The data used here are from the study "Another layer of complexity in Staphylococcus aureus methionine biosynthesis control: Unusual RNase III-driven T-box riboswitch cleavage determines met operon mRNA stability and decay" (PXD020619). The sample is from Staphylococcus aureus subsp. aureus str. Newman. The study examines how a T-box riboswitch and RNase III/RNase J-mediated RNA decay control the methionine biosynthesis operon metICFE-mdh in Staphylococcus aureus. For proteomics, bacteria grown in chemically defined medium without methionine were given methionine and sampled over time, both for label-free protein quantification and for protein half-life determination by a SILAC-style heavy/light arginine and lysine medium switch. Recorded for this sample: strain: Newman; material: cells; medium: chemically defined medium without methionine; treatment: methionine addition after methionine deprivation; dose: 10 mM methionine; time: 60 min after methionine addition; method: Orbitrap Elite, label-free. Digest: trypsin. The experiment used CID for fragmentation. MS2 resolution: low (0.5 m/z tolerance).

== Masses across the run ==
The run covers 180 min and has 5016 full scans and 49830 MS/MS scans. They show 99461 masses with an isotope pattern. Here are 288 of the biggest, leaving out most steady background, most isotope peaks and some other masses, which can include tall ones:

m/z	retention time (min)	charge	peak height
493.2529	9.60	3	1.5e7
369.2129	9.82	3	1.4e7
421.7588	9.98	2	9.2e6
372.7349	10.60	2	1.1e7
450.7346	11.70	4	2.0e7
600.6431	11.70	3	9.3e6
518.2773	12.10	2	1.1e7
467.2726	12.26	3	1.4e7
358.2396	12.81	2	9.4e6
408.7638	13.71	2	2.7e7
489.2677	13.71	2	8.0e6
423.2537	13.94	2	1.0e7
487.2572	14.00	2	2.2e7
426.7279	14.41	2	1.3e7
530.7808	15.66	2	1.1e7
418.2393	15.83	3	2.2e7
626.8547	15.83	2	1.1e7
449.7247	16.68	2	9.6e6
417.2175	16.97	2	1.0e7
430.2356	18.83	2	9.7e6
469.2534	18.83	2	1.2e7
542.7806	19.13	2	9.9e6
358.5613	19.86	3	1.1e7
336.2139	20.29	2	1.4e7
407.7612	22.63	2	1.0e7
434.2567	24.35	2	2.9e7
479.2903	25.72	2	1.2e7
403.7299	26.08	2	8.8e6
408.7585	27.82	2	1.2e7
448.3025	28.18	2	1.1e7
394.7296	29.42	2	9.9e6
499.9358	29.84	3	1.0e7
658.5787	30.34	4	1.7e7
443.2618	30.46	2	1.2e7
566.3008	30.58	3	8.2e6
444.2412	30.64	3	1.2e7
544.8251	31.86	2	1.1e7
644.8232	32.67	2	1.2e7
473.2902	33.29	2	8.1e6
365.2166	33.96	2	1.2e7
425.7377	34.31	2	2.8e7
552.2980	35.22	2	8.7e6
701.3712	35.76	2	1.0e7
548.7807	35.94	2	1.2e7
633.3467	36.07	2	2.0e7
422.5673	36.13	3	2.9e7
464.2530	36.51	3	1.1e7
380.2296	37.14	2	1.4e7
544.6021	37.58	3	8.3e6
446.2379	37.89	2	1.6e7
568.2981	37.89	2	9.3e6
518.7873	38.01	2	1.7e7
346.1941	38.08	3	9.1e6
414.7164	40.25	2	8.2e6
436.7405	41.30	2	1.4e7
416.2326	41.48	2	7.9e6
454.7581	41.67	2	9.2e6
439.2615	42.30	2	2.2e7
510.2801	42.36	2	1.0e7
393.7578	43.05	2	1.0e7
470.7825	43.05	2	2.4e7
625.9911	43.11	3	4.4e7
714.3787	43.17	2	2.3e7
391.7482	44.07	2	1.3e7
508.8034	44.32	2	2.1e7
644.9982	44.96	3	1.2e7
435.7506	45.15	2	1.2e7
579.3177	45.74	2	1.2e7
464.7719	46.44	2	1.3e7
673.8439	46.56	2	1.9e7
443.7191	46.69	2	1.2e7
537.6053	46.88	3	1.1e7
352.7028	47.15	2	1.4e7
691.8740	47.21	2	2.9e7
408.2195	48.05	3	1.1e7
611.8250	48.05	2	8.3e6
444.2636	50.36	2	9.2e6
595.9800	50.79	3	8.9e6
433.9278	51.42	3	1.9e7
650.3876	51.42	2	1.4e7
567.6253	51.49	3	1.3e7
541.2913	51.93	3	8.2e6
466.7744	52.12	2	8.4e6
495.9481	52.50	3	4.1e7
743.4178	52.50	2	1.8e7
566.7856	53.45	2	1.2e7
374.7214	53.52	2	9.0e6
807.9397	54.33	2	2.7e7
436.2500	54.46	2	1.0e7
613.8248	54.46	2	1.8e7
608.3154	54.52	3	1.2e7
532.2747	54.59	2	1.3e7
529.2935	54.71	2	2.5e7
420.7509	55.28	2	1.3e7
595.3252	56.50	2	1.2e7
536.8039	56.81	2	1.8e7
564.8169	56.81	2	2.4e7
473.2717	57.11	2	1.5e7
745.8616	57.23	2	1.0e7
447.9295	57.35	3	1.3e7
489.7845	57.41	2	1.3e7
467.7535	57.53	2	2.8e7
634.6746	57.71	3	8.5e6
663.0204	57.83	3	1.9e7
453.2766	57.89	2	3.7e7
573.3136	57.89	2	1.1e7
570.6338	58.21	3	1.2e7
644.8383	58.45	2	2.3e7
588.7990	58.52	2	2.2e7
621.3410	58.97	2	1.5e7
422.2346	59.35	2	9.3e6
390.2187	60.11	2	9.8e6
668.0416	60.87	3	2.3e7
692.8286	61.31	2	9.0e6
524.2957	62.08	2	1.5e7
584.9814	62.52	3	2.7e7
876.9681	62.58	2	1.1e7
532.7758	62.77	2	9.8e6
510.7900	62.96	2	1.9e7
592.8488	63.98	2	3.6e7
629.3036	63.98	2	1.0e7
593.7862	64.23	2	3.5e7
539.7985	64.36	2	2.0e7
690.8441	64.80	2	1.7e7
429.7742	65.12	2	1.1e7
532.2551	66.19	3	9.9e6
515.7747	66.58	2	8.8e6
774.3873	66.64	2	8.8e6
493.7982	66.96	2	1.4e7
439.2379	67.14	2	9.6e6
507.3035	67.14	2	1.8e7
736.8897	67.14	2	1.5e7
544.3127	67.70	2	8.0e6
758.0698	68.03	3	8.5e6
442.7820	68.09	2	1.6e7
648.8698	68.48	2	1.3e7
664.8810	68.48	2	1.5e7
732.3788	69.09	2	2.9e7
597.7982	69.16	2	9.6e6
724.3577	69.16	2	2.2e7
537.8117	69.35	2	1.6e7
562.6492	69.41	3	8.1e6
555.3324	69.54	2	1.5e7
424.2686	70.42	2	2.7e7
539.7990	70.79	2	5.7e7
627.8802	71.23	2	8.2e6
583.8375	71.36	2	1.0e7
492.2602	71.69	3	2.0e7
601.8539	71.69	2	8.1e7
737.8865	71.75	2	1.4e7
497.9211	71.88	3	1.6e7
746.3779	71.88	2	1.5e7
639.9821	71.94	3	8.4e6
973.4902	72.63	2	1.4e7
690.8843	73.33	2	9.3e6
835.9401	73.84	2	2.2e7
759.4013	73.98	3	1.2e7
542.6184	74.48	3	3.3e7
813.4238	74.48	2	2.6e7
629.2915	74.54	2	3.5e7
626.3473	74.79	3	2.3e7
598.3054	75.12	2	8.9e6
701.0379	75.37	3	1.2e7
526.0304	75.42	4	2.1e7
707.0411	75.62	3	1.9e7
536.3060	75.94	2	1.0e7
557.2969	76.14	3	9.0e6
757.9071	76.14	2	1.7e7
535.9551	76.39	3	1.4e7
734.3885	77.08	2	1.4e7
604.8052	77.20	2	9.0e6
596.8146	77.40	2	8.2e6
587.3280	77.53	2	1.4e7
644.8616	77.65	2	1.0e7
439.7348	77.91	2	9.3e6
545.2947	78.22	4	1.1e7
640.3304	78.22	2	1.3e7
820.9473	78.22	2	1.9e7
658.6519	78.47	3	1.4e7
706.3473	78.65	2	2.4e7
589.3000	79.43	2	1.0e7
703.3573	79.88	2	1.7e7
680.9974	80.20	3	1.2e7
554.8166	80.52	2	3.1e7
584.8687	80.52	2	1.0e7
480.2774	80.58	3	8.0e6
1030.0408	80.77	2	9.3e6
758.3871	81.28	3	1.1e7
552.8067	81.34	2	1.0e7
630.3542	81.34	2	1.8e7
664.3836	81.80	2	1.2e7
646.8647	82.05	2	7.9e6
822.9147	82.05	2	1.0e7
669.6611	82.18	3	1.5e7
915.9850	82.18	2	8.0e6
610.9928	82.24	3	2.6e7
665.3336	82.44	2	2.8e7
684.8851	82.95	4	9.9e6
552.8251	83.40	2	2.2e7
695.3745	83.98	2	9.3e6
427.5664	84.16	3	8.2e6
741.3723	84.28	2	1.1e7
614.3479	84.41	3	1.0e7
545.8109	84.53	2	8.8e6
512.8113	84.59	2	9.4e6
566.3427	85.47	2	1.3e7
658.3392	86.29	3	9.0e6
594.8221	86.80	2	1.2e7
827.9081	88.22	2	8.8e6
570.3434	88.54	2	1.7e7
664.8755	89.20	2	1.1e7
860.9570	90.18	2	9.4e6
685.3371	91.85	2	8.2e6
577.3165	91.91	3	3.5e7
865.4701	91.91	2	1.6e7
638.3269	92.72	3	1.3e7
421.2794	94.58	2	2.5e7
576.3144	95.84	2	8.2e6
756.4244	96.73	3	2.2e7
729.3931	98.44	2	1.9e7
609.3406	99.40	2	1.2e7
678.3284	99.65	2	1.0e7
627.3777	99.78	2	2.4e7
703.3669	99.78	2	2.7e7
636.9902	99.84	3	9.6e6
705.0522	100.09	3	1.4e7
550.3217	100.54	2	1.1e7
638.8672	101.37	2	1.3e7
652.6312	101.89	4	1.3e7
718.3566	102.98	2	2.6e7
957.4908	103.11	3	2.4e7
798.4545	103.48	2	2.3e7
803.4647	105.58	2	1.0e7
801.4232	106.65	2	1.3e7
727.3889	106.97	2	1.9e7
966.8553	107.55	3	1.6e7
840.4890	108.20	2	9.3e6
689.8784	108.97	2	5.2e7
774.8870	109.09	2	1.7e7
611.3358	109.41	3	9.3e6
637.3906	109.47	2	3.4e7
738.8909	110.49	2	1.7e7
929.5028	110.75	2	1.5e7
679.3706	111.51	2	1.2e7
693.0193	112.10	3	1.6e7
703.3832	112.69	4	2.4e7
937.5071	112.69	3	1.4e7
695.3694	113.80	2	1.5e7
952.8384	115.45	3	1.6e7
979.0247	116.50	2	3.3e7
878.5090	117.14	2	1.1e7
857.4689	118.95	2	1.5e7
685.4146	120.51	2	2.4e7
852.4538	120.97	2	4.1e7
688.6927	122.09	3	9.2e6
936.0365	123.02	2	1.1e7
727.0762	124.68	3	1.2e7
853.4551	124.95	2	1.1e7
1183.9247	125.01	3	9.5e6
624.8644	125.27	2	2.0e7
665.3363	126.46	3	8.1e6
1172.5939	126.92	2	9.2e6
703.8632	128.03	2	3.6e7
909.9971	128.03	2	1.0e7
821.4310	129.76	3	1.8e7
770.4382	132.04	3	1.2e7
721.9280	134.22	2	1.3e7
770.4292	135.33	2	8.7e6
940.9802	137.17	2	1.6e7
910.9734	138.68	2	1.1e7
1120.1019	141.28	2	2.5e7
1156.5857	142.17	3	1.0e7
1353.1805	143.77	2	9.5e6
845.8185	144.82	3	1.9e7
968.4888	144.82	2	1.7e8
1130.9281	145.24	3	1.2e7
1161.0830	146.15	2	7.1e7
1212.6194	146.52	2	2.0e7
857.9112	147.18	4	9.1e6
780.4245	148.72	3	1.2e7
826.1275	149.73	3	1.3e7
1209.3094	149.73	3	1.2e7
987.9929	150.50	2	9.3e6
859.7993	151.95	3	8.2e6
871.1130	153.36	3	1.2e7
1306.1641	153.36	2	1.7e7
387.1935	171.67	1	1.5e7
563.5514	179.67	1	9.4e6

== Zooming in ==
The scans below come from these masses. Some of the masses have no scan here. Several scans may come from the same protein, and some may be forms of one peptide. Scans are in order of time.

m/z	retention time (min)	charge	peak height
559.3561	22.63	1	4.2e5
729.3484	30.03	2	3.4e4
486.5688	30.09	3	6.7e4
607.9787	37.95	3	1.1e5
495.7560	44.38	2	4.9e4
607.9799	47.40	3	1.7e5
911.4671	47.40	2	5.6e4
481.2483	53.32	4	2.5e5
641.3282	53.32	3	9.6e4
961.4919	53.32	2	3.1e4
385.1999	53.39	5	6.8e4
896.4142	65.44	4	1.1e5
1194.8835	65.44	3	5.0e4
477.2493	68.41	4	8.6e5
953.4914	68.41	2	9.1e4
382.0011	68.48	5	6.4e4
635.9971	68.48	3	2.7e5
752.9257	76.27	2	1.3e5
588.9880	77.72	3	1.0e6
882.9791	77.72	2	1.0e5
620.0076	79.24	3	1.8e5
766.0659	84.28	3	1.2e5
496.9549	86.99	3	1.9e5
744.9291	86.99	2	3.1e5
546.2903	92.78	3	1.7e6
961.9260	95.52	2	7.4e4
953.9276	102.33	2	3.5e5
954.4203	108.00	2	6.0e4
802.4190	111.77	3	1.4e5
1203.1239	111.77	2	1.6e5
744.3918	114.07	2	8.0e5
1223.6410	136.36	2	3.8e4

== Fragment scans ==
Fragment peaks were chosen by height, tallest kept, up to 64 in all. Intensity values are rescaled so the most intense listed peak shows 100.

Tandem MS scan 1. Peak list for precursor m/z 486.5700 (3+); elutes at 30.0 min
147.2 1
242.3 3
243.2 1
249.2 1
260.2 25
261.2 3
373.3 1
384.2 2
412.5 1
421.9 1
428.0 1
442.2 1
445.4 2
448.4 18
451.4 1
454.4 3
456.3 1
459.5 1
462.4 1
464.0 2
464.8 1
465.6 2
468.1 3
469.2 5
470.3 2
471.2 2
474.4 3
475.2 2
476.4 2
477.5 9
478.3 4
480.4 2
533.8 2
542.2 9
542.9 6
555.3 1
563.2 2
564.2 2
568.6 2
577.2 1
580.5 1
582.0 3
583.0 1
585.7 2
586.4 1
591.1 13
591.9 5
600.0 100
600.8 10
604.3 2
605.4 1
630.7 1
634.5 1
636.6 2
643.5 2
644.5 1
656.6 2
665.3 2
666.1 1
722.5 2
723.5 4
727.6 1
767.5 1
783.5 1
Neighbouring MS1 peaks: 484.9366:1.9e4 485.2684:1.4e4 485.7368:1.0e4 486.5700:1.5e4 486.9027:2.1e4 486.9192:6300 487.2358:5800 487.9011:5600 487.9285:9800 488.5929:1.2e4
Sequences that fit:
1. DGDKFKYDNDIK: 0.99
From: Probable glycine dehydrogenase (decarboxylating) subunit 2 (gcvPB, A6QH79)
Identified fragments: 600.0 = b10++; 260.2 = y2+; 448.4 = y7++ or y11+++; 591.1 = b10-H2O++ or b10-NH3++; 542.2 = b9++; 242.3 = y2-H2O+; 563.2 = b5+; 585.7 = y9++

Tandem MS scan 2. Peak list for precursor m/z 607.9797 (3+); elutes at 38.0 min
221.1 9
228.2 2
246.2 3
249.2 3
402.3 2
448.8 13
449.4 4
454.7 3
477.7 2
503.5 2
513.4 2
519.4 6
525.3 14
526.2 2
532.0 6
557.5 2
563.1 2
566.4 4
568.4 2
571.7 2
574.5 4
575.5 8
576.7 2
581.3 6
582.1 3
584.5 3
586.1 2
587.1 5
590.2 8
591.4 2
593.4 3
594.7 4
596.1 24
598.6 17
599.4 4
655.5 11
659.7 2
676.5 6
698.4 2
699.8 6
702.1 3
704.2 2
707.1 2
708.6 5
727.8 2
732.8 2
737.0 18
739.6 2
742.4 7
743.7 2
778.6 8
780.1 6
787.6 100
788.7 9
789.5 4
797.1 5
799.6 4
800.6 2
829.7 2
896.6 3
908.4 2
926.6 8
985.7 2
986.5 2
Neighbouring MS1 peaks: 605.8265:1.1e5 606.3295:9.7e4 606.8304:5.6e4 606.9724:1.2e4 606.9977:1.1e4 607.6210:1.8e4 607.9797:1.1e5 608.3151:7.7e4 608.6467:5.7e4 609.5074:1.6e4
Sequences that fit:
1. TFTGPH(cam)GGGGPGSGPVGVVK: 0.65
From: Probable glycine dehydrogenase (decarboxylating) subunit 2 (gcvPB, A6QH79), if the peptide is right
Identified fragments: 787.6 = y18++; 737.0 = y17++; 598.6 = y6+; 525.3 = y13-H2O++ or y18+++; 448.8 = y10++; 655.5 = y7+; 221.1 = a2+; 575.5 = b13-H2O++; 778.6 = y18-H2O++; 926.6 = b10+; 742.4 = y8+; 708.6 = y16++; 599.4 = y6+ iso1; 799.6 = y9+; 584.5 = b13++; 249.2 = b2+; 896.6 = y10+; 246.2 = y2+; 739.6 = b17++; 402.3 = y4+; 800.6 = y9+ iso1

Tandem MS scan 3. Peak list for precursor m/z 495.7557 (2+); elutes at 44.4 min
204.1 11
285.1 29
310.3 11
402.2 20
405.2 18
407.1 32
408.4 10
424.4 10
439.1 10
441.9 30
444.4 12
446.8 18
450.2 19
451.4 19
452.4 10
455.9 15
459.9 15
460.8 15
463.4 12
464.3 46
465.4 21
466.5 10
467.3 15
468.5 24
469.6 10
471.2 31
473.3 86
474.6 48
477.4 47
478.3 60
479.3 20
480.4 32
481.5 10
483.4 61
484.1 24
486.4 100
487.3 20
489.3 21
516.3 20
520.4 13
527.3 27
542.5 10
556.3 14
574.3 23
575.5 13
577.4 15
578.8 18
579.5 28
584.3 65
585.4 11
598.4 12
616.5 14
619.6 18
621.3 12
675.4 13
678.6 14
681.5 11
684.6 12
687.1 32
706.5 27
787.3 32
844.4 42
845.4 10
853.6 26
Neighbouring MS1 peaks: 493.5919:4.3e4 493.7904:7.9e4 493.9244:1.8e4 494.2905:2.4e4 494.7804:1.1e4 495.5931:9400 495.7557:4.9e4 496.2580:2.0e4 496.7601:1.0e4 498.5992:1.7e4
Sequences that fit:
1. HFE(cam)IPYK: 0.90
From: Probable glycine dehydrogenase (decarboxylating) subunit 2 (gcvPB, A6QH79)
Identified fragments: 486.4 = parent-H2O++; 584.3 = b4+; 844.4 = b6+; 407.1 = y3+; 471.2 = b3+; 285.1 = b2+; 706.5 = y5+; 853.6 = y6+; 520.4 = y4+; 681.5 = b5+; 585.4 = b4+ iso1; 310.3 = y2+; 845.4 = b6+ iso1

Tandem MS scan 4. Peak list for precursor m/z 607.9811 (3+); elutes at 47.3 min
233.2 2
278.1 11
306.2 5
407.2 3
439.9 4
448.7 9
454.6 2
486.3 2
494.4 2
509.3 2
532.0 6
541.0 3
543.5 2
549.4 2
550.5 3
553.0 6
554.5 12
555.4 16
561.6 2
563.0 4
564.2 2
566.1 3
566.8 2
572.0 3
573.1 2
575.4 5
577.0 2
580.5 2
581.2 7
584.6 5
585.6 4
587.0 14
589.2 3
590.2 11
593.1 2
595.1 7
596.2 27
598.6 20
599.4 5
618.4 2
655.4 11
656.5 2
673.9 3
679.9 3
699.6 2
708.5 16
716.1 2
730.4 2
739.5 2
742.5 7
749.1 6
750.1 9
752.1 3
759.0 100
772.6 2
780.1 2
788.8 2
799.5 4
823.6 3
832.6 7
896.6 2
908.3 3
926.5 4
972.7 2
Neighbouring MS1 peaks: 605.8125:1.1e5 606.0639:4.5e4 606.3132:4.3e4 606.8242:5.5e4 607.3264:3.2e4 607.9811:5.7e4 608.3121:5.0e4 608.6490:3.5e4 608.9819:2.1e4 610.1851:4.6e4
Sequences that fit:
1. (cam)-TFTGPHGGGGPGSGPVGVVK: 0.80
From: Probable glycine dehydrogenase (decarboxylating) subunit 2 (gcvPB, A6QH79), if the peptide is right
Identified fragments: 759.0 = y18++; 598.6 = y6+; 555.4 = y19+++; 708.5 = y17++; 655.4 = y7+; 278.1 = a2+; 448.7 = y10++; 750.1 = y18-H2O++; 742.5 = y8+; 832.6 = y19++; 306.2 = b2+; 563.0 = y14++; 926.5 = b10+; 799.5 = y9+; 407.2 = b3+; 679.9 = y16++; 541.0 = b12++; 896.6 = y10+; 656.5 = y7+ iso1

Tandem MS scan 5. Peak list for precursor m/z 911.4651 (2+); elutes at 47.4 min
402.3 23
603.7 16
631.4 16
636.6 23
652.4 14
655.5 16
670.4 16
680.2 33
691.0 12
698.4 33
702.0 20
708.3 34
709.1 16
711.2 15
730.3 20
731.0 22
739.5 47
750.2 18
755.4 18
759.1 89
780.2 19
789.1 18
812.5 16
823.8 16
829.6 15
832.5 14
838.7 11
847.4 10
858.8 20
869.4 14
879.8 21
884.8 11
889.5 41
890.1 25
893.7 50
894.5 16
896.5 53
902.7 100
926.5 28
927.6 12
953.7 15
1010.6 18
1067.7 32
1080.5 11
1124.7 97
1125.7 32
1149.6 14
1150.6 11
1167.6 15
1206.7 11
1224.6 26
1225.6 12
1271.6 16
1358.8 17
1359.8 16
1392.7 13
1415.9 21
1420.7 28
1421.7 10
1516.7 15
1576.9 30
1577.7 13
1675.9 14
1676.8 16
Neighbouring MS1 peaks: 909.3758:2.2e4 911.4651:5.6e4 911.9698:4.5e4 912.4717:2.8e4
Sequences that fit:
1. (cam)-TFTGPHGGGGPGSGPVGVVK: 0.80
From: Probable glycine dehydrogenase (decarboxylating) subunit 2 (gcvPB, A6QH79), if the peptide is right
Identified fragments: 902.7 = parent-H2O++; 1124.7 = y14+; 759.1 = y18++; 896.5 = y10+; 739.5 = b17++; 708.3 = y17++; 680.2 = y16++ or b6-H2O+; 698.4 = b6+; 1067.7 = y13+; 1125.7 = y14+ iso1; 1576.9 = b18+; 1420.7 = b16+; 926.5 = b10+; 1224.6 = b14+; 402.3 = y4+; 1415.9 = y17+; 755.4 = b7+; 1010.6 = y12+; 789.1 = b18++; 1358.8 = y16+; 1359.8 = y16+ iso1; 655.5 = y7+; 1676.8 = b19+ iso1; 670.4 = a6+; 812.5 = b8+; 631.4 = y15++; 1167.6 = b13+; 953.7 = y11+; 1516.7 = y18+; 1149.6 = b13-H2O+; 1675.9 = b19+; 869.4 = b9+; 832.5 = y19++; 1577.7 = b18+ iso1; 1392.7 = a16+; 1225.6 = b14+ iso1; 927.6 = b10+ iso1; 1206.7 = b14-H2O+; 838.7 = b19++; 1150.6 = b13-H2O+ iso1; 1080.5 = b12+; 1421.7 = b16+ iso1

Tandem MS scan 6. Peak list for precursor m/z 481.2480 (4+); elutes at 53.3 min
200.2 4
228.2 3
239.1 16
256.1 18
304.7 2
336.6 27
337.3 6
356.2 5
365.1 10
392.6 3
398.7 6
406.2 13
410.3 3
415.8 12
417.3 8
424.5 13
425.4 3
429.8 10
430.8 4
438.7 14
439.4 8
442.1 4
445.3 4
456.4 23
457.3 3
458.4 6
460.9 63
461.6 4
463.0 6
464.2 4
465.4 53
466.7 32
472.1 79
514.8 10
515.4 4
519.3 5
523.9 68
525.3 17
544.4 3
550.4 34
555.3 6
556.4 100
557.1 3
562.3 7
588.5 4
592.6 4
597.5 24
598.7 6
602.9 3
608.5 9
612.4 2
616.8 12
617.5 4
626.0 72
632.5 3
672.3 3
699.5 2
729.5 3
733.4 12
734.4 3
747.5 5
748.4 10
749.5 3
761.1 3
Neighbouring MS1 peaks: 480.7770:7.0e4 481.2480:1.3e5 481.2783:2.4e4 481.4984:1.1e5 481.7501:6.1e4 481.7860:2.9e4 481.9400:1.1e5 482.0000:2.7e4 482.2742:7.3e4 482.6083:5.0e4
Sequences that fit:
1. VRPGDM(ox)GFDAVHLNLHK: 0.99
From: Probable glycine dehydrogenase (decarboxylating) subunit 2 (gcvPB, A6QH79)
Identified fragments: 556.4 = y15+++; 626.0 = y11++; 523.9 = y9++; 466.7 = y8++ or y12+++; 336.6 = b6++; 597.5 = y10++; 256.1 = b2+; 525.3 = b5+; 239.1 = b2-NH3+; 438.7 = b8++; 616.8 = y11-H2O++; 514.8 = y9-H2O++; 429.8 = b8-H2O++; 365.1 = b7++; 608.5 = y16+++; 729.5 = b7+; 672.3 = b6+; 228.2 = a2+; 410.3 = b4+; 699.5 = y12++

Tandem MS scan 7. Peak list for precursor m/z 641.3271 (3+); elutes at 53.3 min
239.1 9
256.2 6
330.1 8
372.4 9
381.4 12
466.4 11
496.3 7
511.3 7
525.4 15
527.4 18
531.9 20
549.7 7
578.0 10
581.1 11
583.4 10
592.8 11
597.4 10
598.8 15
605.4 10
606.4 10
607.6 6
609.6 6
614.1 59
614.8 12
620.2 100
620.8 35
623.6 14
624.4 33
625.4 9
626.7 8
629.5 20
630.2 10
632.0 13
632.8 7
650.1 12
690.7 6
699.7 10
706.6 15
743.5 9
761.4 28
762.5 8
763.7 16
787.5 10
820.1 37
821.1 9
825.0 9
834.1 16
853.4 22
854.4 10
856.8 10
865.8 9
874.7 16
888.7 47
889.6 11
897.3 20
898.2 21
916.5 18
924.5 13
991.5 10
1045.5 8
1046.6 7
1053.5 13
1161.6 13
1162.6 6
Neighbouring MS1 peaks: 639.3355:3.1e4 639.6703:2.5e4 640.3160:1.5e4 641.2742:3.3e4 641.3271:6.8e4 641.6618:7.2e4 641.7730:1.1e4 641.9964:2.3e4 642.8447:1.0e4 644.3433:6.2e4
Same neutral mass as scan 6, at another charge and at about the same time. Recurring here: that scan's b2+, b5+, y10++ and y12++.
Sequences that fit:
1. VRPGDM(ox)GFDAVHLNLHK: 0.99
From: Probable glycine dehydrogenase (decarboxylating) subunit 2 (gcvPB, A6QH79)
Identified fragments: 888.7 = b16++; 820.1 = b15++; 624.4 = y5+; 761.4 = y6+; 531.9 = b10++; 834.1 = y15++; 763.7 = b14++; 525.4 = b5+; 706.6 = b13++; 1161.6 = b11+; 381.4 = y6++; 650.1 = b12++; 466.4 = y8++; 581.1 = b11++; 991.5 = b9+; 699.7 = y12++; 597.4 = y10++; 743.5 = y6-H2O+; 625.4 = y5+ iso1; 239.1 = b2-NH3+; 762.5 = y6+ iso1; 496.3 = b9++; 511.3 = y4+; 1162.6 = b11+ iso1; 256.2 = b2+

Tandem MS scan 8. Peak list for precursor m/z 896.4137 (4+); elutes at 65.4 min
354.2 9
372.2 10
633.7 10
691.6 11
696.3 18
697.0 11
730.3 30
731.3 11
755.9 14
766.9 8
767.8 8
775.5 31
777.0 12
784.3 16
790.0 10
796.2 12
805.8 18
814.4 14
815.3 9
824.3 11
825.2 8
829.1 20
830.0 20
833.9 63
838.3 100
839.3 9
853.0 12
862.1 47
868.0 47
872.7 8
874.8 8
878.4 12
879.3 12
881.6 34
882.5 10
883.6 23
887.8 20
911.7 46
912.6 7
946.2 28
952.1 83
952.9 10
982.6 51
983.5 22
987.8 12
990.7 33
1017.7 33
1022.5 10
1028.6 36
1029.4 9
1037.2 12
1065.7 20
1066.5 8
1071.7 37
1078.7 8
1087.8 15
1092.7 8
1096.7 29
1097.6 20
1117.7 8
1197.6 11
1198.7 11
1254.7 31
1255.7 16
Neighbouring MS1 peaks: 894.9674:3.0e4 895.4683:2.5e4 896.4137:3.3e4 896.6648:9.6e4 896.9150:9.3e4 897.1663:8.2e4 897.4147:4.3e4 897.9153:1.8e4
Sequences that fit:
1. AYHENN(deam)GEGHRDEVIVPDSAHGTNPASASFAGFK: 0.80
2. AYHEN(deam)NGEGHRDEVIVPDSAHGTNPASASFAGFK: 0.10
From: Probable glycine dehydrogenase (decarboxylating) subunit 2 (gcvPB, A6QH79)
Identified fragments (best match): 952.1 = y28+++; 982.6 = y10+; 862.1 = b15++; 868.0 = b24+++; 911.7 = b16++; 1071.7 = y31+++; 1028.6 = y30+++; 881.6 = y18++; 1017.7 = b18++; 1254.7 = y13+; 775.5 = y16++; 730.3 = b6+; 1096.7 = y11+ or b20++; 983.5 = y10+ iso1; 830.0 = b23+++; 1255.7 = y13+ iso1; 1087.8 = b20-H2O++; 755.9 = b13++; 814.4 = y8+; 1037.2 = y21++; 987.8 = y20++; 691.6 = b12++; 731.3 = b6+ iso1; 1197.6 = y12+; 372.2 = b3+; 354.2 = b3-H2O+; 815.3 = y8+ iso1; 1078.7 = y11-H2O+

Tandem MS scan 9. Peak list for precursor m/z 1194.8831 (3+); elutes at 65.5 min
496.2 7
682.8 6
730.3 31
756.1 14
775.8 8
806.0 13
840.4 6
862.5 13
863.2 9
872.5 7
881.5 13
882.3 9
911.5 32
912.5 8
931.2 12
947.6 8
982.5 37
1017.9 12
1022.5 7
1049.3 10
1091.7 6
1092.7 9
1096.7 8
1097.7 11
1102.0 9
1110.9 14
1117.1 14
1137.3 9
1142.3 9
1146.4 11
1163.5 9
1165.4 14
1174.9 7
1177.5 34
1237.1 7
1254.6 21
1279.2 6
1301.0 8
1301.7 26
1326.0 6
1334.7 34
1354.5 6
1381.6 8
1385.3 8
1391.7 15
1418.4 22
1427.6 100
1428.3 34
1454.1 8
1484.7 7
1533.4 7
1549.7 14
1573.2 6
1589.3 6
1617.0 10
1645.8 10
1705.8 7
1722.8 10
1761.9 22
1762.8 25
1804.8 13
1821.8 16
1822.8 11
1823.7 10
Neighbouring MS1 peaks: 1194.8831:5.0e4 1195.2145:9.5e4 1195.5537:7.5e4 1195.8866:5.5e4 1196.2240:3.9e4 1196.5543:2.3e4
Sequences that fit:
1. AYHENN(deam)GEGHRDEVIVPDSAHGTNPASASFAGFK: 0.75
From: Probable glycine dehydrogenase (decarboxylating) subunit 2 (gcvPB, A6QH79), if the peptide is right
Identified fragments: 1427.6 = y28++; 982.5 = y10+; 911.5 = b16++; 730.3 = b6+; 1762.8 = y18+ iso1; 1418.4 = y28-H2O++; 1761.9 = y18+; 1254.6 = y13+; 1821.8 = b16+; 1391.7 = y14+; 756.1 = b13++; 1165.4 = b21++ or y33-H2O+++; 1117.1 = y32+++; 1549.7 = y16+; 1804.8 = b16-NH3+; 881.5 = y18++; 1017.9 = b18++; 931.2 = y19++; 1146.4 = b33+++; 1822.8 = b16+ iso1; 1617.0 = b31++; 1722.8 = b15+; 1092.7 = y22-H2O++; 1102.0 = y22++; 1385.3 = b26++; 1301.0 = b24++; 1381.6 = b12+; 872.5 = y18-H2O++; 1705.8 = b15-NH3+; 1484.7 = y29++; 1237.1 = y24++

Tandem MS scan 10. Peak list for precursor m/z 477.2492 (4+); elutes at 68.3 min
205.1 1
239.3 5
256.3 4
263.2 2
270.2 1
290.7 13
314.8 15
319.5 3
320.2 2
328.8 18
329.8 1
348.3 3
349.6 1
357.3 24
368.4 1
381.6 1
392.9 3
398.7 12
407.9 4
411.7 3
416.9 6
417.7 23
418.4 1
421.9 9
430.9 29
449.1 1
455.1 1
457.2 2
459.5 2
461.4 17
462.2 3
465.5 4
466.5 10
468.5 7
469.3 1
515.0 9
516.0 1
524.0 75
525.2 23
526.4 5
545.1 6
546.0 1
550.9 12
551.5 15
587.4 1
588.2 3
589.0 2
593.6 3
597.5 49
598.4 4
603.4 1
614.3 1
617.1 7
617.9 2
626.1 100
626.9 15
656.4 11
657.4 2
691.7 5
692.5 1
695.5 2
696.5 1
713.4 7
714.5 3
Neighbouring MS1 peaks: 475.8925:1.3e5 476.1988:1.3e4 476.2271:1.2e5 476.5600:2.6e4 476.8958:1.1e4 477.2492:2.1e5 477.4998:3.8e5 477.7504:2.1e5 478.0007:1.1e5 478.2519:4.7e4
Against scan 6, this peptide measures about 16.00 Da lighter. Recurring here: scan 6's y10++ and y11++. Shifted by that mass, divided by the ion's charge: scan 6's b6+ to 656.4, b6++ to 328.8, b7+ to 713.4, b7++ to 357.3.
Sequences that fit:
1. VRPGDMGFDAVHLNLHK: 0.99
From: Probable glycine dehydrogenase (decarboxylating) subunit 2 (gcvPB, A6QH79)
Identified fragments: 626.1 = y11++; 524.0 = y9++ or b10++; 597.5 = y10++; 430.9 = b8++ or y7++; 357.3 = b7++; 417.7 = y11+++; 328.8 = b6++; 461.4 = y12+++; 398.7 = y10+++; 656.4 = b6+; 466.5 = y8++; 515.0 = b10-H2O++ or y9-H2O++; 713.4 = b7+; 239.3 = b2-NH3+; 714.5 = b7+ iso1; 657.4 = b6+ iso1

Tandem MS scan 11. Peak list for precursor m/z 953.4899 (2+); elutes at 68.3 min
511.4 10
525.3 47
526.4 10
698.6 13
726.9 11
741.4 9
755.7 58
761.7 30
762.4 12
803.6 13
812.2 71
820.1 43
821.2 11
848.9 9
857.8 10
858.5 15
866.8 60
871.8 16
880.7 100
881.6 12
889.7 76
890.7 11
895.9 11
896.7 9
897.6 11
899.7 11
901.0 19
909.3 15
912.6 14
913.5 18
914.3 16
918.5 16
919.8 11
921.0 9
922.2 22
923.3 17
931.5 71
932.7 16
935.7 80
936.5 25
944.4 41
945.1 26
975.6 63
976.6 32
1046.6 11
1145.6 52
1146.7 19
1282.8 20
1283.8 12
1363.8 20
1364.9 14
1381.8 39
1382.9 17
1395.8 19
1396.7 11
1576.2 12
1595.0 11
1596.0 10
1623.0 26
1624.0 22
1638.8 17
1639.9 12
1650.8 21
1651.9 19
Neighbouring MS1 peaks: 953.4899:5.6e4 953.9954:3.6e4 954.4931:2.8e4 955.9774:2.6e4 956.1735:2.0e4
Relative to scan 7, the neutral mass is about 15.99 Da lighter. Recurring here: that scan's b5+, y4+ and y6+. Shifted by that mass, divided by the ion's charge: that scan's b9+ to 975.6, b11+ to 1145.6, b13++ to 698.6, b14++ to 755.7, b15++ to 812.2.
Sequences that fit:
1. VRPGDMGFDAVHLNLHK: 0.99
From: Probable glycine dehydrogenase (decarboxylating) subunit 2 (gcvPB, A6QH79)
Identified fragments: 880.7 = b16++; 931.5 = y8+; 812.2 = b15++; 975.6 = b9+; 755.7 = b14++; 1145.6 = b11+; 525.3 = b5+; 944.4 = parent-H2O++; 1381.8 = y12+; 976.6 = b9+ iso1; 761.7 = y6+; 1623.0 = b15+; 1624.0 = b15+ iso1; 1650.8 = y15+; 1282.8 = b12+; 1363.8 = y12-H2O+; 1146.7 = b11+ iso1; 1651.9 = y15+ iso1; 1395.8 = b13+; 1382.9 = y12+ iso1; 932.7 = y8+ iso1; 1364.9 = y12-H2O+ iso1; 698.6 = b13++; 1283.8 = b12+ iso1; 1396.7 = b13+ iso1; 1046.6 = b10+ or y9+; 526.4 = b5+ iso1; 511.4 = y4+

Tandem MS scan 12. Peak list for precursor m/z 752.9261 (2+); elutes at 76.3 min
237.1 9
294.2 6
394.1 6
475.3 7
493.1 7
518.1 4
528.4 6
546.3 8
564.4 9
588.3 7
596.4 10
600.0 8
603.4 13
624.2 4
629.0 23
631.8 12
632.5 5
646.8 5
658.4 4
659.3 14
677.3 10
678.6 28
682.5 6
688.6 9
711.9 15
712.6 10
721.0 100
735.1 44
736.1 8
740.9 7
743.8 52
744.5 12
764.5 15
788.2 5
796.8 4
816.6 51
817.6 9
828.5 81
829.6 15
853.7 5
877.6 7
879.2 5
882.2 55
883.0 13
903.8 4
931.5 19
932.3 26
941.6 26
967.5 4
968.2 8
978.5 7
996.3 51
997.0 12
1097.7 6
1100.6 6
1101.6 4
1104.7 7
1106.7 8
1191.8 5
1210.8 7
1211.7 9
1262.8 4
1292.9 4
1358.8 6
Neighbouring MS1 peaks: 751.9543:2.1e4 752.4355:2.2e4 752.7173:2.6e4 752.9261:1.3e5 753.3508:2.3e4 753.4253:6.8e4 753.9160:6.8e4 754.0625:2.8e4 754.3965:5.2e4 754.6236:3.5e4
Sequences that fit:
1. ELASYLPKPM(ox)VIK: 0.99
From: Probable glycine dehydrogenase (decarboxylating) subunit 2 (gcvPB, A6QH79)
Identified fragments: 828.5 = y7+; 743.8 = parent-H2O++; 941.6 = y8+; 829.6 = y7+ iso1; 659.3 = b6-H2O+; 603.4 = y5+; 631.8 = y11++; 596.4 = y10++; 677.3 = b6+; 564.4 = b5+; 688.6 = y12++; 546.3 = b5-H2O+; 1104.7 = y9+; 1191.8 = y10+; 1262.8 = y11+

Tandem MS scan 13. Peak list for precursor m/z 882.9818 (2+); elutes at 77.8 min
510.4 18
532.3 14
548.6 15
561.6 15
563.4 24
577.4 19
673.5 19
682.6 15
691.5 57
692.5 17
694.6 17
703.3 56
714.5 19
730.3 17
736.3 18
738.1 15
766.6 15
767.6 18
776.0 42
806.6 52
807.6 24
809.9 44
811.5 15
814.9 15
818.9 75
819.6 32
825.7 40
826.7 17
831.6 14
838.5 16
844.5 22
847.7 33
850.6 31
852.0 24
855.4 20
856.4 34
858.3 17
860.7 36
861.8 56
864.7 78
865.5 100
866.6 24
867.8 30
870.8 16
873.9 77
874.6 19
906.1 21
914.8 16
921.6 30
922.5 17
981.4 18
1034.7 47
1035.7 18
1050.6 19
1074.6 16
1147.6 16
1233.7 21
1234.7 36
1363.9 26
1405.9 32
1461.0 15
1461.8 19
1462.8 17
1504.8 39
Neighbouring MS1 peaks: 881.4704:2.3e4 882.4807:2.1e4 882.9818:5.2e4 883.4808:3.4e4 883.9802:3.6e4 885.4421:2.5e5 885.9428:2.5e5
Sequences that fit:
1. TNSVESLLDDKFIRK: 0.99
From: Probable glycine dehydrogenase (decarboxylating) subunit 2 (gcvPB, A6QH79)
Identified fragments: 873.9 = parent-H2O++; 691.5 = y5+; 806.6 = y6+; 1034.7 = y8+; 1234.7 = y10+; 921.6 = y7+; 1363.9 = y11+; 563.4 = y4+; 807.6 = y6+ iso1; 844.5 = b8+; 673.5 = y5-H2O+ or y11-H2O++; 714.5 = b7-NH3+; 1035.7 = y8+ iso1; 692.5 = y5+ iso1; 922.5 = y7+ iso1; 1147.6 = y9+; 1074.6 = b10+; 682.6 = y11++

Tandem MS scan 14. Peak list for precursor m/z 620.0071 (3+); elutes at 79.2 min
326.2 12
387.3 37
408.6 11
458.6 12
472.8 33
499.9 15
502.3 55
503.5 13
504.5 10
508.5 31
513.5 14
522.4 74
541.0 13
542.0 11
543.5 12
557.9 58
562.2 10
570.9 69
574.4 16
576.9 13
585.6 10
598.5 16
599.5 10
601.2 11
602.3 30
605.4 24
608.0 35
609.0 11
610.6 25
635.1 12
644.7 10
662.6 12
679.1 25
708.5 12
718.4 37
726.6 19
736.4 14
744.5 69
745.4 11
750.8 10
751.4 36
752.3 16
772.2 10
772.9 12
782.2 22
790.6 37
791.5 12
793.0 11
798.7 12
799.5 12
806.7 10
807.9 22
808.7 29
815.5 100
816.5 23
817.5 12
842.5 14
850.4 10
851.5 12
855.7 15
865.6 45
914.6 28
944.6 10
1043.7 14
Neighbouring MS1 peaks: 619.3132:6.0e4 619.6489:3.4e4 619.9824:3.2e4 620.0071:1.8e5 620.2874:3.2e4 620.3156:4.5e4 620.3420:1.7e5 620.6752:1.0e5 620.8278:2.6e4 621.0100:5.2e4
Sequences that fit:
1. KNKAEFPEVAELDLVR: 0.99
From: Probable glycine dehydrogenase (decarboxylating) subunit 2 (gcvPB, A6QH79)
Identified fragments: 815.5 = y7+ or b7+; 522.4 = y9++ or b9++; 570.9 = y10++; 744.5 = y6+; 557.9 = b10++; 502.3 = y4+; 865.6 = y15++; 718.4 = b6+; 387.3 = y3+; 472.8 = b8++; 808.7 = y14++; 914.6 = y8+; 679.1 = b12++; 736.4 = b13++; 1043.7 = y9+ or b9+; 842.5 = b15++; 793.0 = b14++; 745.4 = y6+ iso1; 944.6 = b8+

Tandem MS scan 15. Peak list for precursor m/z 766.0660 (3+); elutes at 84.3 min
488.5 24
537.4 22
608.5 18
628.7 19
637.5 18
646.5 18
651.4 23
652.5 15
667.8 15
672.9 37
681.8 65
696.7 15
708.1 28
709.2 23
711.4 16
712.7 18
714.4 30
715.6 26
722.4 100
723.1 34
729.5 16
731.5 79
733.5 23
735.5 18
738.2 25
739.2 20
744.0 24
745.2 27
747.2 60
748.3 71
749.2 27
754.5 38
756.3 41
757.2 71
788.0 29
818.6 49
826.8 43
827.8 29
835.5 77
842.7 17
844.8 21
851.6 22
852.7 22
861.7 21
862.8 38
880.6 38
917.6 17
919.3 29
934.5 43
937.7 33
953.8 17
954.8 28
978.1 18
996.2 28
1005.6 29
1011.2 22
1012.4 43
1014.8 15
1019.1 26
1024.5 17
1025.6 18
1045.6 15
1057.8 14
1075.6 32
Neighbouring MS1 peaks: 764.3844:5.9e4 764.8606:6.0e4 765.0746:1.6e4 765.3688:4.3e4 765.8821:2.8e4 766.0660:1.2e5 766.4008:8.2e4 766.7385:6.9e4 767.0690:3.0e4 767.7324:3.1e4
Sequences that fit:
1. TM(ox)GATGLKEVSEAAVLNANYIK: 0.99
From: Probable glycine dehydrogenase (decarboxylating) subunit 2 (gcvPB, A6QH79)
Identified fragments: 722.4 = y6+; 731.5 = b15++; 835.5 = y7+; 681.8 = b14++; 934.5 = y8+; 880.6 = b18++; 937.7 = b19++; 1075.6 = b21++; 788.0 = b16++; 1005.6 = y9+; 996.2 = y19++; 1019.1 = b20++; 537.4 = y4+; 608.5 = y5+; 646.5 = b13++; 1024.5 = y20++; 917.6 = y8-NH3+; 696.7 = y13++

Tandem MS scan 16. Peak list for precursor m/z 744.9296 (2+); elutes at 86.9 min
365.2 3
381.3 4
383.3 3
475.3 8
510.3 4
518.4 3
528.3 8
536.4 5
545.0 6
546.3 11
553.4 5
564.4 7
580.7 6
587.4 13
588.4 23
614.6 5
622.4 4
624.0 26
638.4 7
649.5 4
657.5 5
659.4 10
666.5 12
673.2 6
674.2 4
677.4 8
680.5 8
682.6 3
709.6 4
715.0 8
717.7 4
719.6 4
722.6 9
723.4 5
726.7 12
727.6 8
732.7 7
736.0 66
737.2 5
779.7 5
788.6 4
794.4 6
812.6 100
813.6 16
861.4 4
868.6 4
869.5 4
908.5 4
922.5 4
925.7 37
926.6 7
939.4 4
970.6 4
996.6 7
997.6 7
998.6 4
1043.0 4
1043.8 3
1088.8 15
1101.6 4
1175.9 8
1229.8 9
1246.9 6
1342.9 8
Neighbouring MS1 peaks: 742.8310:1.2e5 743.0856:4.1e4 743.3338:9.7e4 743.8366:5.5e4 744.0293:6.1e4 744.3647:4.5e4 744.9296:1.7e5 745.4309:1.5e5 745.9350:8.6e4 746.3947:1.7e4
Relative to scan 12, this peptide measures about 15.99 Da lighter. Shared peaks include that scan's b5+ and b6+. Moved by the same mass: scan 12's y5+ to 587.4, y7+ to 812.6, y8+ to 925.7, y9+ to 1088.8, y10+ to 1175.9.
Sequences that fit:
1. ELASYLPKPMVIK: 0.99
From: Probable glycine dehydrogenase (decarboxylating) subunit 2 (gcvPB, A6QH79)
Identified fragments: 812.6 = y7+; 736.0 = parent-H2O++; 925.7 = y8+; 624.0 = y11++; 588.4 = y10++; 813.6 = y7+ iso1; 1088.8 = y9+; 587.4 = y5+; 546.3 = b5-H2O+; 659.4 = b6-H2O+; 1229.8 = b11+; 680.5 = y12++; 1342.9 = b12+; 1175.9 = y10+; 677.4 = b6+; 564.4 = b5+; 926.6 = y8+ iso1; 545.0 = y9++; 1246.9 = y11+; 536.4 = a5+; 383.3 = b4-H2O+

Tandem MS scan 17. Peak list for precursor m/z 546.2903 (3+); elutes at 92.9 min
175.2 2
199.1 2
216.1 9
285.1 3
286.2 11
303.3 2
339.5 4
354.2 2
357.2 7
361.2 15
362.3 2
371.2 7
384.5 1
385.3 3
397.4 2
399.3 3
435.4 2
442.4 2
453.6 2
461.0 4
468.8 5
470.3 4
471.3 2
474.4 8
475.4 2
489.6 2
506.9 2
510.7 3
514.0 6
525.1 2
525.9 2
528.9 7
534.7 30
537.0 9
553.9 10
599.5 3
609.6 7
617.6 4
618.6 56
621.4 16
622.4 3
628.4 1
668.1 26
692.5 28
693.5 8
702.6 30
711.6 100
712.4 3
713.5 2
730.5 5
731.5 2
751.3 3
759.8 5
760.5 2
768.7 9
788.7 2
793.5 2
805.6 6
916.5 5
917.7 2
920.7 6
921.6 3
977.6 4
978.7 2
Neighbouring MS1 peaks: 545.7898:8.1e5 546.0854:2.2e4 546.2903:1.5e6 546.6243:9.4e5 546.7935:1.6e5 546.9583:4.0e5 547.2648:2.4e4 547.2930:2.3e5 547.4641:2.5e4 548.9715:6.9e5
Sequences that fit:
1. TNSVESLLDDKFIR: 0.99
From: Probable glycine dehydrogenase (decarboxylating) subunit 2 (gcvPB, A6QH79)
Identified fragments: 711.6 = y12++; 618.6 = y10++; 702.6 = y12-H2O++; 668.1 = y11++; 286.2 = b3-NH3+; 553.9 = y9++; 768.7 = y13++; 216.1 = b2+; 285.1 = b3-H2O+; 199.1 = b2-NH3+

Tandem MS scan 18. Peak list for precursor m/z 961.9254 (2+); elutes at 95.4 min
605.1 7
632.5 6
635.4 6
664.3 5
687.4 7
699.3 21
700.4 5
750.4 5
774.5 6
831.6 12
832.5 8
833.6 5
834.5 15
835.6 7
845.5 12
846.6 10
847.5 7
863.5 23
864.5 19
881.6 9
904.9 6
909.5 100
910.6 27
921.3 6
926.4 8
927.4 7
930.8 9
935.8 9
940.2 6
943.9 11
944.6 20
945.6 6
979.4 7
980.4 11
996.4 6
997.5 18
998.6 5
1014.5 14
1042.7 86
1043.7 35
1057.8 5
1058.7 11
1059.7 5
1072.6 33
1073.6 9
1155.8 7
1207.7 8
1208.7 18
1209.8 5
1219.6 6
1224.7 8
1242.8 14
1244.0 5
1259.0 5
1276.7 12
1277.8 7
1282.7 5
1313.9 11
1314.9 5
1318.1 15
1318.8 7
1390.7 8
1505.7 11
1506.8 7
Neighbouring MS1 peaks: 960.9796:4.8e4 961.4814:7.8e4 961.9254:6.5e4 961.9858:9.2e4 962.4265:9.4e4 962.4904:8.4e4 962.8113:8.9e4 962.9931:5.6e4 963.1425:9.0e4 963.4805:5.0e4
Sequences that fit:
1. NFGVDNGFYPLGSC(cam)TM(ox)K: 0.99
From: Probable glycine dehydrogenase (decarboxylating) subunit 2 (gcvPB, A6QH79)
Identified fragments: 909.5 = y8+; 1072.6 = y9+; 910.6 = y8+ iso1; 699.3 = y6+; 997.5 = b9-NH3+; 1014.5 = b9+; 831.6 = y15++; 1276.7 = y11+; 1505.7 = y13+; 1073.6 = y9+ iso1; 1207.7 = b11-NH3+; 1390.7 = y12+; 1224.7 = b11+; 1506.8 = y13+ iso1; 687.4 = b7-NH3+; 1277.8 = y11+ iso1; 1219.6 = y10+; 996.4 = b9-H2O+; 998.6 = b9-NH3+ iso1; 700.4 = y6+ iso1

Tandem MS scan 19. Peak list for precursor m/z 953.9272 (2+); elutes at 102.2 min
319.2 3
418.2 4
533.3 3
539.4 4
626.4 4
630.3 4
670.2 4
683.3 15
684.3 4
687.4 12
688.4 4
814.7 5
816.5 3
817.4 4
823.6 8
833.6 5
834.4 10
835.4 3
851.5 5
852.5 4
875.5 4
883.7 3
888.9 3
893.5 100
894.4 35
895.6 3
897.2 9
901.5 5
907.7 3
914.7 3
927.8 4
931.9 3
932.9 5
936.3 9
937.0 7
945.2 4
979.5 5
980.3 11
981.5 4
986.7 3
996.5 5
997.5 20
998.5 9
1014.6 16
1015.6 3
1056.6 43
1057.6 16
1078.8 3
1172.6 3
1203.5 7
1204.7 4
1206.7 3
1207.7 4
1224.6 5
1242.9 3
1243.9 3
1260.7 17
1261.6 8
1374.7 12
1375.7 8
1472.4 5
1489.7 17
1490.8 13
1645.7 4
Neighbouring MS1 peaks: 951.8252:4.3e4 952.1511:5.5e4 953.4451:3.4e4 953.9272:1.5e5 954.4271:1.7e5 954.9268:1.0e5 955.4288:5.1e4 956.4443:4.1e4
Relative to scan 18, the neutral mass is about 16.00 Da lighter. Shared peaks include scan 18's b9+ and b11+. Moved by the same mass: scan 18's y6+ to 683.3, y8+ to 893.5, y9+ to 1056.6, y10+ to 1203.5, y11+ to 1260.7.
Sequences that fit:
1. NFGVDNGFYPLGSC(cam)TMK: 0.99
From: Probable glycine dehydrogenase (decarboxylating) subunit 2 (gcvPB, A6QH79)
Identified fragments: 893.5 = y8+; 1056.6 = y9+; 894.4 = y8+ iso1; 997.5 = b9-NH3+; 1260.7 = y11+; 1489.7 = y13+; 1014.6 = b9+; 1057.6 = y9+ iso1; 683.3 = y6+; 1490.8 = y13+ iso1; 687.4 = b7-NH3+; 1374.7 = y12+; 834.4 = b8-NH3+; 897.2 = y16++; 998.5 = b9-NH3+ iso1; 823.6 = y15++; 1375.7 = y12+ iso1; 1261.6 = y11+ iso1; 1203.5 = y10+; 1224.6 = b11+; 851.5 = b8+; 996.5 = b9-H2O+; 945.2 = parent-H2O++; 1207.7 = b11-NH3+; 684.3 = y6+ iso1; 688.4 = b7-NH3+ iso1; 626.4 = y5+; 539.4 = y4+; 418.2 = b4+; 875.5 = y8-H2O+; 1645.7 = y15+; 630.3 = b6-NH3+; 319.2 = b3+; 835.4 = b8-NH3+ iso1; 533.3 = b5+; 1015.6 = b9+ iso1; 1206.7 = b11-H2O+

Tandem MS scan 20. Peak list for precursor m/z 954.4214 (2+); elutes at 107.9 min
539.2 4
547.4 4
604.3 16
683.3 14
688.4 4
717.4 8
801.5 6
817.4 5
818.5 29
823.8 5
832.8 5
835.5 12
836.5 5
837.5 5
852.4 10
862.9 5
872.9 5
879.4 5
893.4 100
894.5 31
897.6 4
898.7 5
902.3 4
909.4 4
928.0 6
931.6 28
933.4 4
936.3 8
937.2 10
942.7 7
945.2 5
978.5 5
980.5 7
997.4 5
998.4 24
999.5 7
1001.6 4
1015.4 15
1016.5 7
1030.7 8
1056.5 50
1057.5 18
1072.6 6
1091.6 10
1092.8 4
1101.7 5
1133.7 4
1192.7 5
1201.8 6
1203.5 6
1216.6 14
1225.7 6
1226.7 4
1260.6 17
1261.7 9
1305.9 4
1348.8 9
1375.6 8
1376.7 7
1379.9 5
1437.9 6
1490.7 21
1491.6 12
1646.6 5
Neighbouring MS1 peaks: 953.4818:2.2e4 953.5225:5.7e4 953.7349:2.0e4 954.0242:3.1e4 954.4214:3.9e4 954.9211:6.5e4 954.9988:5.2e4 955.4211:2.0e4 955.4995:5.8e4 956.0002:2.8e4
Relative to scan 19, the neutral mass is about 0.99 Da heavier. Recurring here: that scan's y4+, y6+, y8+, y9+, y11+ and y16++.
Sequences that fit:
1. NFGVDN(deam)GFYPLGSC(cam)TMK: 0.98
From: Probable glycine dehydrogenase (decarboxylating) subunit 2 (gcvPB, A6QH79)
Identified fragments: 893.4 = y8+; 1056.5 = y9+; 894.5 = y8+ iso1; 998.4 = b9-NH3+; 1490.7 = y13+; 1057.5 = y9+ iso1; 1260.6 = y11+; 1015.4 = b9+; 683.3 = y6+; 835.5 = b8-NH3+; 1491.6 = y13+ iso1; 852.4 = b8+; 1261.7 = y11+ iso1; 1375.6 = y12+; 999.5 = b9-NH3+ iso1; 1016.5 = b9+ iso1; 1376.7 = y12+ iso1; 1225.7 = b11+; 997.4 = b9-H2O+; 836.5 = b8-NH3+ iso1; 1646.6 = y15+; 897.6 = y16++; 1226.7 = b11+ iso1; 539.2 = y4+

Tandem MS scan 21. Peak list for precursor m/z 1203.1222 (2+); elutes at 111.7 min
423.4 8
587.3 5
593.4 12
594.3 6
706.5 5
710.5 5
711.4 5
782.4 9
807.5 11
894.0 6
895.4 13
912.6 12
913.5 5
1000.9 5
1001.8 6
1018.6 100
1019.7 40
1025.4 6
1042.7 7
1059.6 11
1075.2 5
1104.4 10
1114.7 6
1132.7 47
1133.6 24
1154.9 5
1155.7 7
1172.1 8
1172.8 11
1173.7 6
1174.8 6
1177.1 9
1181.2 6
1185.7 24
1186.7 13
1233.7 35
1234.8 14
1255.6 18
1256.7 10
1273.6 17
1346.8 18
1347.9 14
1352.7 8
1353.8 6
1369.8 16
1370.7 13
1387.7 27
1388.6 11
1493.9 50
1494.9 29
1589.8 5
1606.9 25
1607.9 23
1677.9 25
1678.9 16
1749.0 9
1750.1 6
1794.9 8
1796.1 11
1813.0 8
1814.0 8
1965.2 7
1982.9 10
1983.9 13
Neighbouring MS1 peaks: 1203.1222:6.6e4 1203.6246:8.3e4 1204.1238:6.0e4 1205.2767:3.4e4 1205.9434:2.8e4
Sequences that fit:
1. VVNENTAAIM(ox)LTNPNTLGIFEK: 0.99
From: Probable glycine dehydrogenase (decarboxylating) subunit 2 (gcvPB, A6QH79)
Identified fragments: 1018.6 = y9+; 1493.9 = y13+; 1132.7 = y10+; 1019.7 = y9+ iso1; 1233.7 = y11+; 1494.9 = y13+ iso1; 1387.7 = b13+; 1606.9 = y14+; 1677.9 = y15+; 1133.6 = y10+ iso1; 1607.9 = y14+ iso1; 1346.8 = y12+; 1273.6 = b12+; 1369.8 = b13-H2O+; 1678.9 = y15+ iso1; 1234.8 = y11+ iso1; 1347.9 = y12+ iso1; 895.4 = b9-NH3+; 912.6 = b9+; 593.4 = y5+; 1172.8 = b11+; 807.5 = y7+; 1059.6 = b10+; 1388.6 = b13+ iso1; 1104.4 = y20++; 782.4 = b8-NH3+; 1749.0 = y16+; 1814.0 = b17+ iso1; 1813.0 = b17+; 423.4 = y3+; 1794.9 = b17-H2O+; 1965.2 = b19-H2O+; 1042.7 = b10-NH3+; 1155.7 = b11-NH3+; 1173.7 = b11+ iso1; 1750.1 = y16+ iso1; 594.3 = y5+ iso1; 1114.7 = y10-H2O+; 706.5 = y6+; 1589.8 = y14-NH3+; 710.5 = b7-H2O+; 913.5 = b9+ iso1

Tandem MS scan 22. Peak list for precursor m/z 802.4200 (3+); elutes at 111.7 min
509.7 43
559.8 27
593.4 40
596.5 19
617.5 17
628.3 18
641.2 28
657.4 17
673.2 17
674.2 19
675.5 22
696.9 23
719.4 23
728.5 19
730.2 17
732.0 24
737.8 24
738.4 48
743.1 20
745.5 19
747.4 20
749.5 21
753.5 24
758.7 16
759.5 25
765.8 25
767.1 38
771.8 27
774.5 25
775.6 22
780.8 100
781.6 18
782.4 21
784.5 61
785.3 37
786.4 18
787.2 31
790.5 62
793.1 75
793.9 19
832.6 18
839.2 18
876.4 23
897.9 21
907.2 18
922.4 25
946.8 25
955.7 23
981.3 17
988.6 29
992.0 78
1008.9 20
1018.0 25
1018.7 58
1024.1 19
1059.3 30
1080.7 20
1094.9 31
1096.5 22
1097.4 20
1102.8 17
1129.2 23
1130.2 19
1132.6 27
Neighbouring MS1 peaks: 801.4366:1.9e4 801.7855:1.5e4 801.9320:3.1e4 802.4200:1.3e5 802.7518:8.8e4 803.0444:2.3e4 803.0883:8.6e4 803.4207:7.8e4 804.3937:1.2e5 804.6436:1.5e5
The same neutral mass as scan 21, in a different charge state and at about the same time. Recurring here: that scan's y5+, y9+ and y10+.
Sequences that fit:
1. VVNENTAAIM(ox)LTNPNTLGIFEK: 0.90
From: Probable glycine dehydrogenase (decarboxylating) subunit 2 (gcvPB, A6QH79)
Identified fragments: 992.0 = b19++; 1018.7 = y9+; 593.4 = y5+; 1132.6 = y10+; 782.4 = b8-NH3+; 743.1 = b14++; 747.4 = y13++; 674.2 = y12++; 728.5 = b7+; 907.2 = b17++; 657.4 = b6+; 617.5 = y11++

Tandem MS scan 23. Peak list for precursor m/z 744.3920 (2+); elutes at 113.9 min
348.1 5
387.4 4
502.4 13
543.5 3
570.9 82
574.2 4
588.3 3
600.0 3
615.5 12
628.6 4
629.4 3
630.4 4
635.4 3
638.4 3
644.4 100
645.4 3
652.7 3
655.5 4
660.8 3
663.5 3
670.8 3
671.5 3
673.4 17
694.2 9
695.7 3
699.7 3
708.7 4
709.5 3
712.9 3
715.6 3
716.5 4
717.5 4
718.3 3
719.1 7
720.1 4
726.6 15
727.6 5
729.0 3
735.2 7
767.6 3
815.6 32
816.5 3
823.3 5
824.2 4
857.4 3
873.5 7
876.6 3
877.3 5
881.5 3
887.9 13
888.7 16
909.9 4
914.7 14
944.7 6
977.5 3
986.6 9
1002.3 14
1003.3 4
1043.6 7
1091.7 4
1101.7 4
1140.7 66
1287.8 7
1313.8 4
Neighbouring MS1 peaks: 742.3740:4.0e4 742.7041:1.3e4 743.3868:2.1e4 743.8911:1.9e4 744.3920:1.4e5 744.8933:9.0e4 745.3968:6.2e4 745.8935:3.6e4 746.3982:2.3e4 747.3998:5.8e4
Compared with scan 14, this peptide measures about 370.23 Da lighter. The peaks in common include scan 14's y3+, y4+, y8+ and y10++.
Sequences that fit:
1. AEFPEVAELDLVR: 0.99
From: Probable glycine dehydrogenase (decarboxylating) subunit 2 (gcvPB, A6QH79)
Identified fragments: 644.4 = y11++; 570.9 = y10++; 1140.7 = y10+; 815.6 = y7+; 673.4 = b6+; 914.7 = y8+; 502.4 = y4+; 615.5 = y5+; 986.6 = b9+; 1287.8 = y11+; 1043.6 = y9+; 873.5 = b8+; 716.5 = a7+; 1313.8 = b12+; 387.4 = y3+; 1101.7 = b10+; 655.5 = b6-H2O+; 816.5 = y7+ iso1

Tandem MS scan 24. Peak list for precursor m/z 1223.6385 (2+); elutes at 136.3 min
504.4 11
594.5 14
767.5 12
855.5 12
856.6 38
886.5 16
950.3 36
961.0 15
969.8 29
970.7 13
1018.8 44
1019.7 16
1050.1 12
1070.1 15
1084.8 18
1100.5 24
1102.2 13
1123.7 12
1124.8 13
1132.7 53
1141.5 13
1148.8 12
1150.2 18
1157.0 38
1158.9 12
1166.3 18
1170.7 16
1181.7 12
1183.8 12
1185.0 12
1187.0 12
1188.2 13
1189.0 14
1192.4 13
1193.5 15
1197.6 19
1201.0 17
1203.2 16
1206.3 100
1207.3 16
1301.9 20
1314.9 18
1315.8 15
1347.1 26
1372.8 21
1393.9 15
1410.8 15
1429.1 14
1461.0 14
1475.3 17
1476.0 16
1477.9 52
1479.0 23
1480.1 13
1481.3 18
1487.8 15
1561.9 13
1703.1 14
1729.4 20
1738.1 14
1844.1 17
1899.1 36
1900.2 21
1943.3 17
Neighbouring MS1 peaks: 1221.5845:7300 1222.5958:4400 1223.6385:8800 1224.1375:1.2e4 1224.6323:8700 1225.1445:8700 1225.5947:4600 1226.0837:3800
Sequences that fit:
1. (cam)-VVNENTAAIMLTNPNTLGIFEK: 0.35
From: Probable glycine dehydrogenase (decarboxylating) subunit 2 (gcvPB, A6QH79), if the peptide is right
Identified fragments: 1132.7 = y10+; 1477.9 = y13+; 1018.8 = y9+; 856.6 = b8+; 969.8 = b9+; 1479.0 = y13+ iso1; 1314.9 = b12+; 1019.7 = y9+ iso1; 1315.8 = b12+ iso1; 1410.8 = b13-H2O+; 970.7 = b9+ iso1; 767.5 = b7-H2O+

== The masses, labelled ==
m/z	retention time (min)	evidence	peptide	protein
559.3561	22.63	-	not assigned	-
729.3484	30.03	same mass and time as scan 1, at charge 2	DGDKFKYDNDIK	gcvPB
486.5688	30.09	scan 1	DGDKFKYDNDIK	gcvPB
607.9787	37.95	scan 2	TFTGPH(cam)GGGGPGSGPVGVVK (uncertain)	gcvPB, if the peptide is right
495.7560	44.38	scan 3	HFE(cam)IPYK	gcvPB
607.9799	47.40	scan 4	(cam)-TFTGPHGGGGPGSGPVGVVK (uncertain)	gcvPB, if the peptide is right
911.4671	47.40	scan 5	(cam)-TFTGPHGGGGPGSGPVGVVK (uncertain)	gcvPB, if the peptide is right
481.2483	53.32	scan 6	VRPGDM(ox)GFDAVHLNLHK	gcvPB
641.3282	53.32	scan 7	VRPGDM(ox)GFDAVHLNLHK	gcvPB
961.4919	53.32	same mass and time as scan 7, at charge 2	VRPGDM(ox)GFDAVHLNLHK	gcvPB
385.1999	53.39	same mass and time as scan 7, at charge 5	VRPGDM(ox)GFDAVHLNLHK	gcvPB
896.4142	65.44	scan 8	AYHENN(deam)GEGHRDEVIVPDSAHGTNPASASFAGFK (site uncertain)	gcvPB
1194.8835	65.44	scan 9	AYHENN(deam)GEGHRDEVIVPDSAHGTNPASASFAGFK (uncertain)	gcvPB, if the peptide is right
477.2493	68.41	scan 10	VRPGDMGFDAVHLNLHK	gcvPB
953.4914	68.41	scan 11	VRPGDMGFDAVHLNLHK	gcvPB
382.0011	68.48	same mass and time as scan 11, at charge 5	VRPGDMGFDAVHLNLHK	gcvPB
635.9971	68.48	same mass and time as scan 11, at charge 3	VRPGDMGFDAVHLNLHK	gcvPB
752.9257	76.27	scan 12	ELASYLPKPM(ox)VIK	gcvPB
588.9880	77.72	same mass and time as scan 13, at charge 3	TNSVESLLDDKFIRK	gcvPB
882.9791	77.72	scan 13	TNSVESLLDDKFIRK	gcvPB
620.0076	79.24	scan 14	KNKAEFPEVAELDLVR	gcvPB
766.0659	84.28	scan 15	TM(ox)GATGLKEVSEAAVLNANYIK	gcvPB
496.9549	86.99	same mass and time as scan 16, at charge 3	ELASYLPKPMVIK	gcvPB
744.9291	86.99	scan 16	ELASYLPKPMVIK	gcvPB
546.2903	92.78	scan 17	TNSVESLLDDKFIR	gcvPB
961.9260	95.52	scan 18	NFGVDNGFYPLGSC(cam)TM(ox)K	gcvPB
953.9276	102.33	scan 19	NFGVDNGFYPLGSC(cam)TMK	gcvPB
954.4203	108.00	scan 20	NFGVDN(deam)GFYPLGSC(cam)TMK	gcvPB
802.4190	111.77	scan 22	VVNENTAAIM(ox)LTNPNTLGIFEK	gcvPB
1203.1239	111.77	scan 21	VVNENTAAIM(ox)LTNPNTLGIFEK	gcvPB
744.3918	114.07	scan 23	AEFPEVAELDLVR	gcvPB
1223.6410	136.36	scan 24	(cam)-VVNENTAAIMLTNPNTLGIFEK (only a guess)	gcvPB, if the peptide is right

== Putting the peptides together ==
- Scans 1, 3, 6, 7, 8, 10, 11, 12, 13, 14, 15, 16, 17, 18, 19, 20, 21, 22 and 23: 12 peptides of Probable glycine dehydrogenase (decarboxylating) subunit 2 (gcvPB, A6QH79). These scans cover residues 29-58, 67-83, 153-186, 206-227, 257-273, 294-318, 343-364 and 370-376 of its 490 residues. Scans 2, 4, 5, 9 and 24 may belong here too.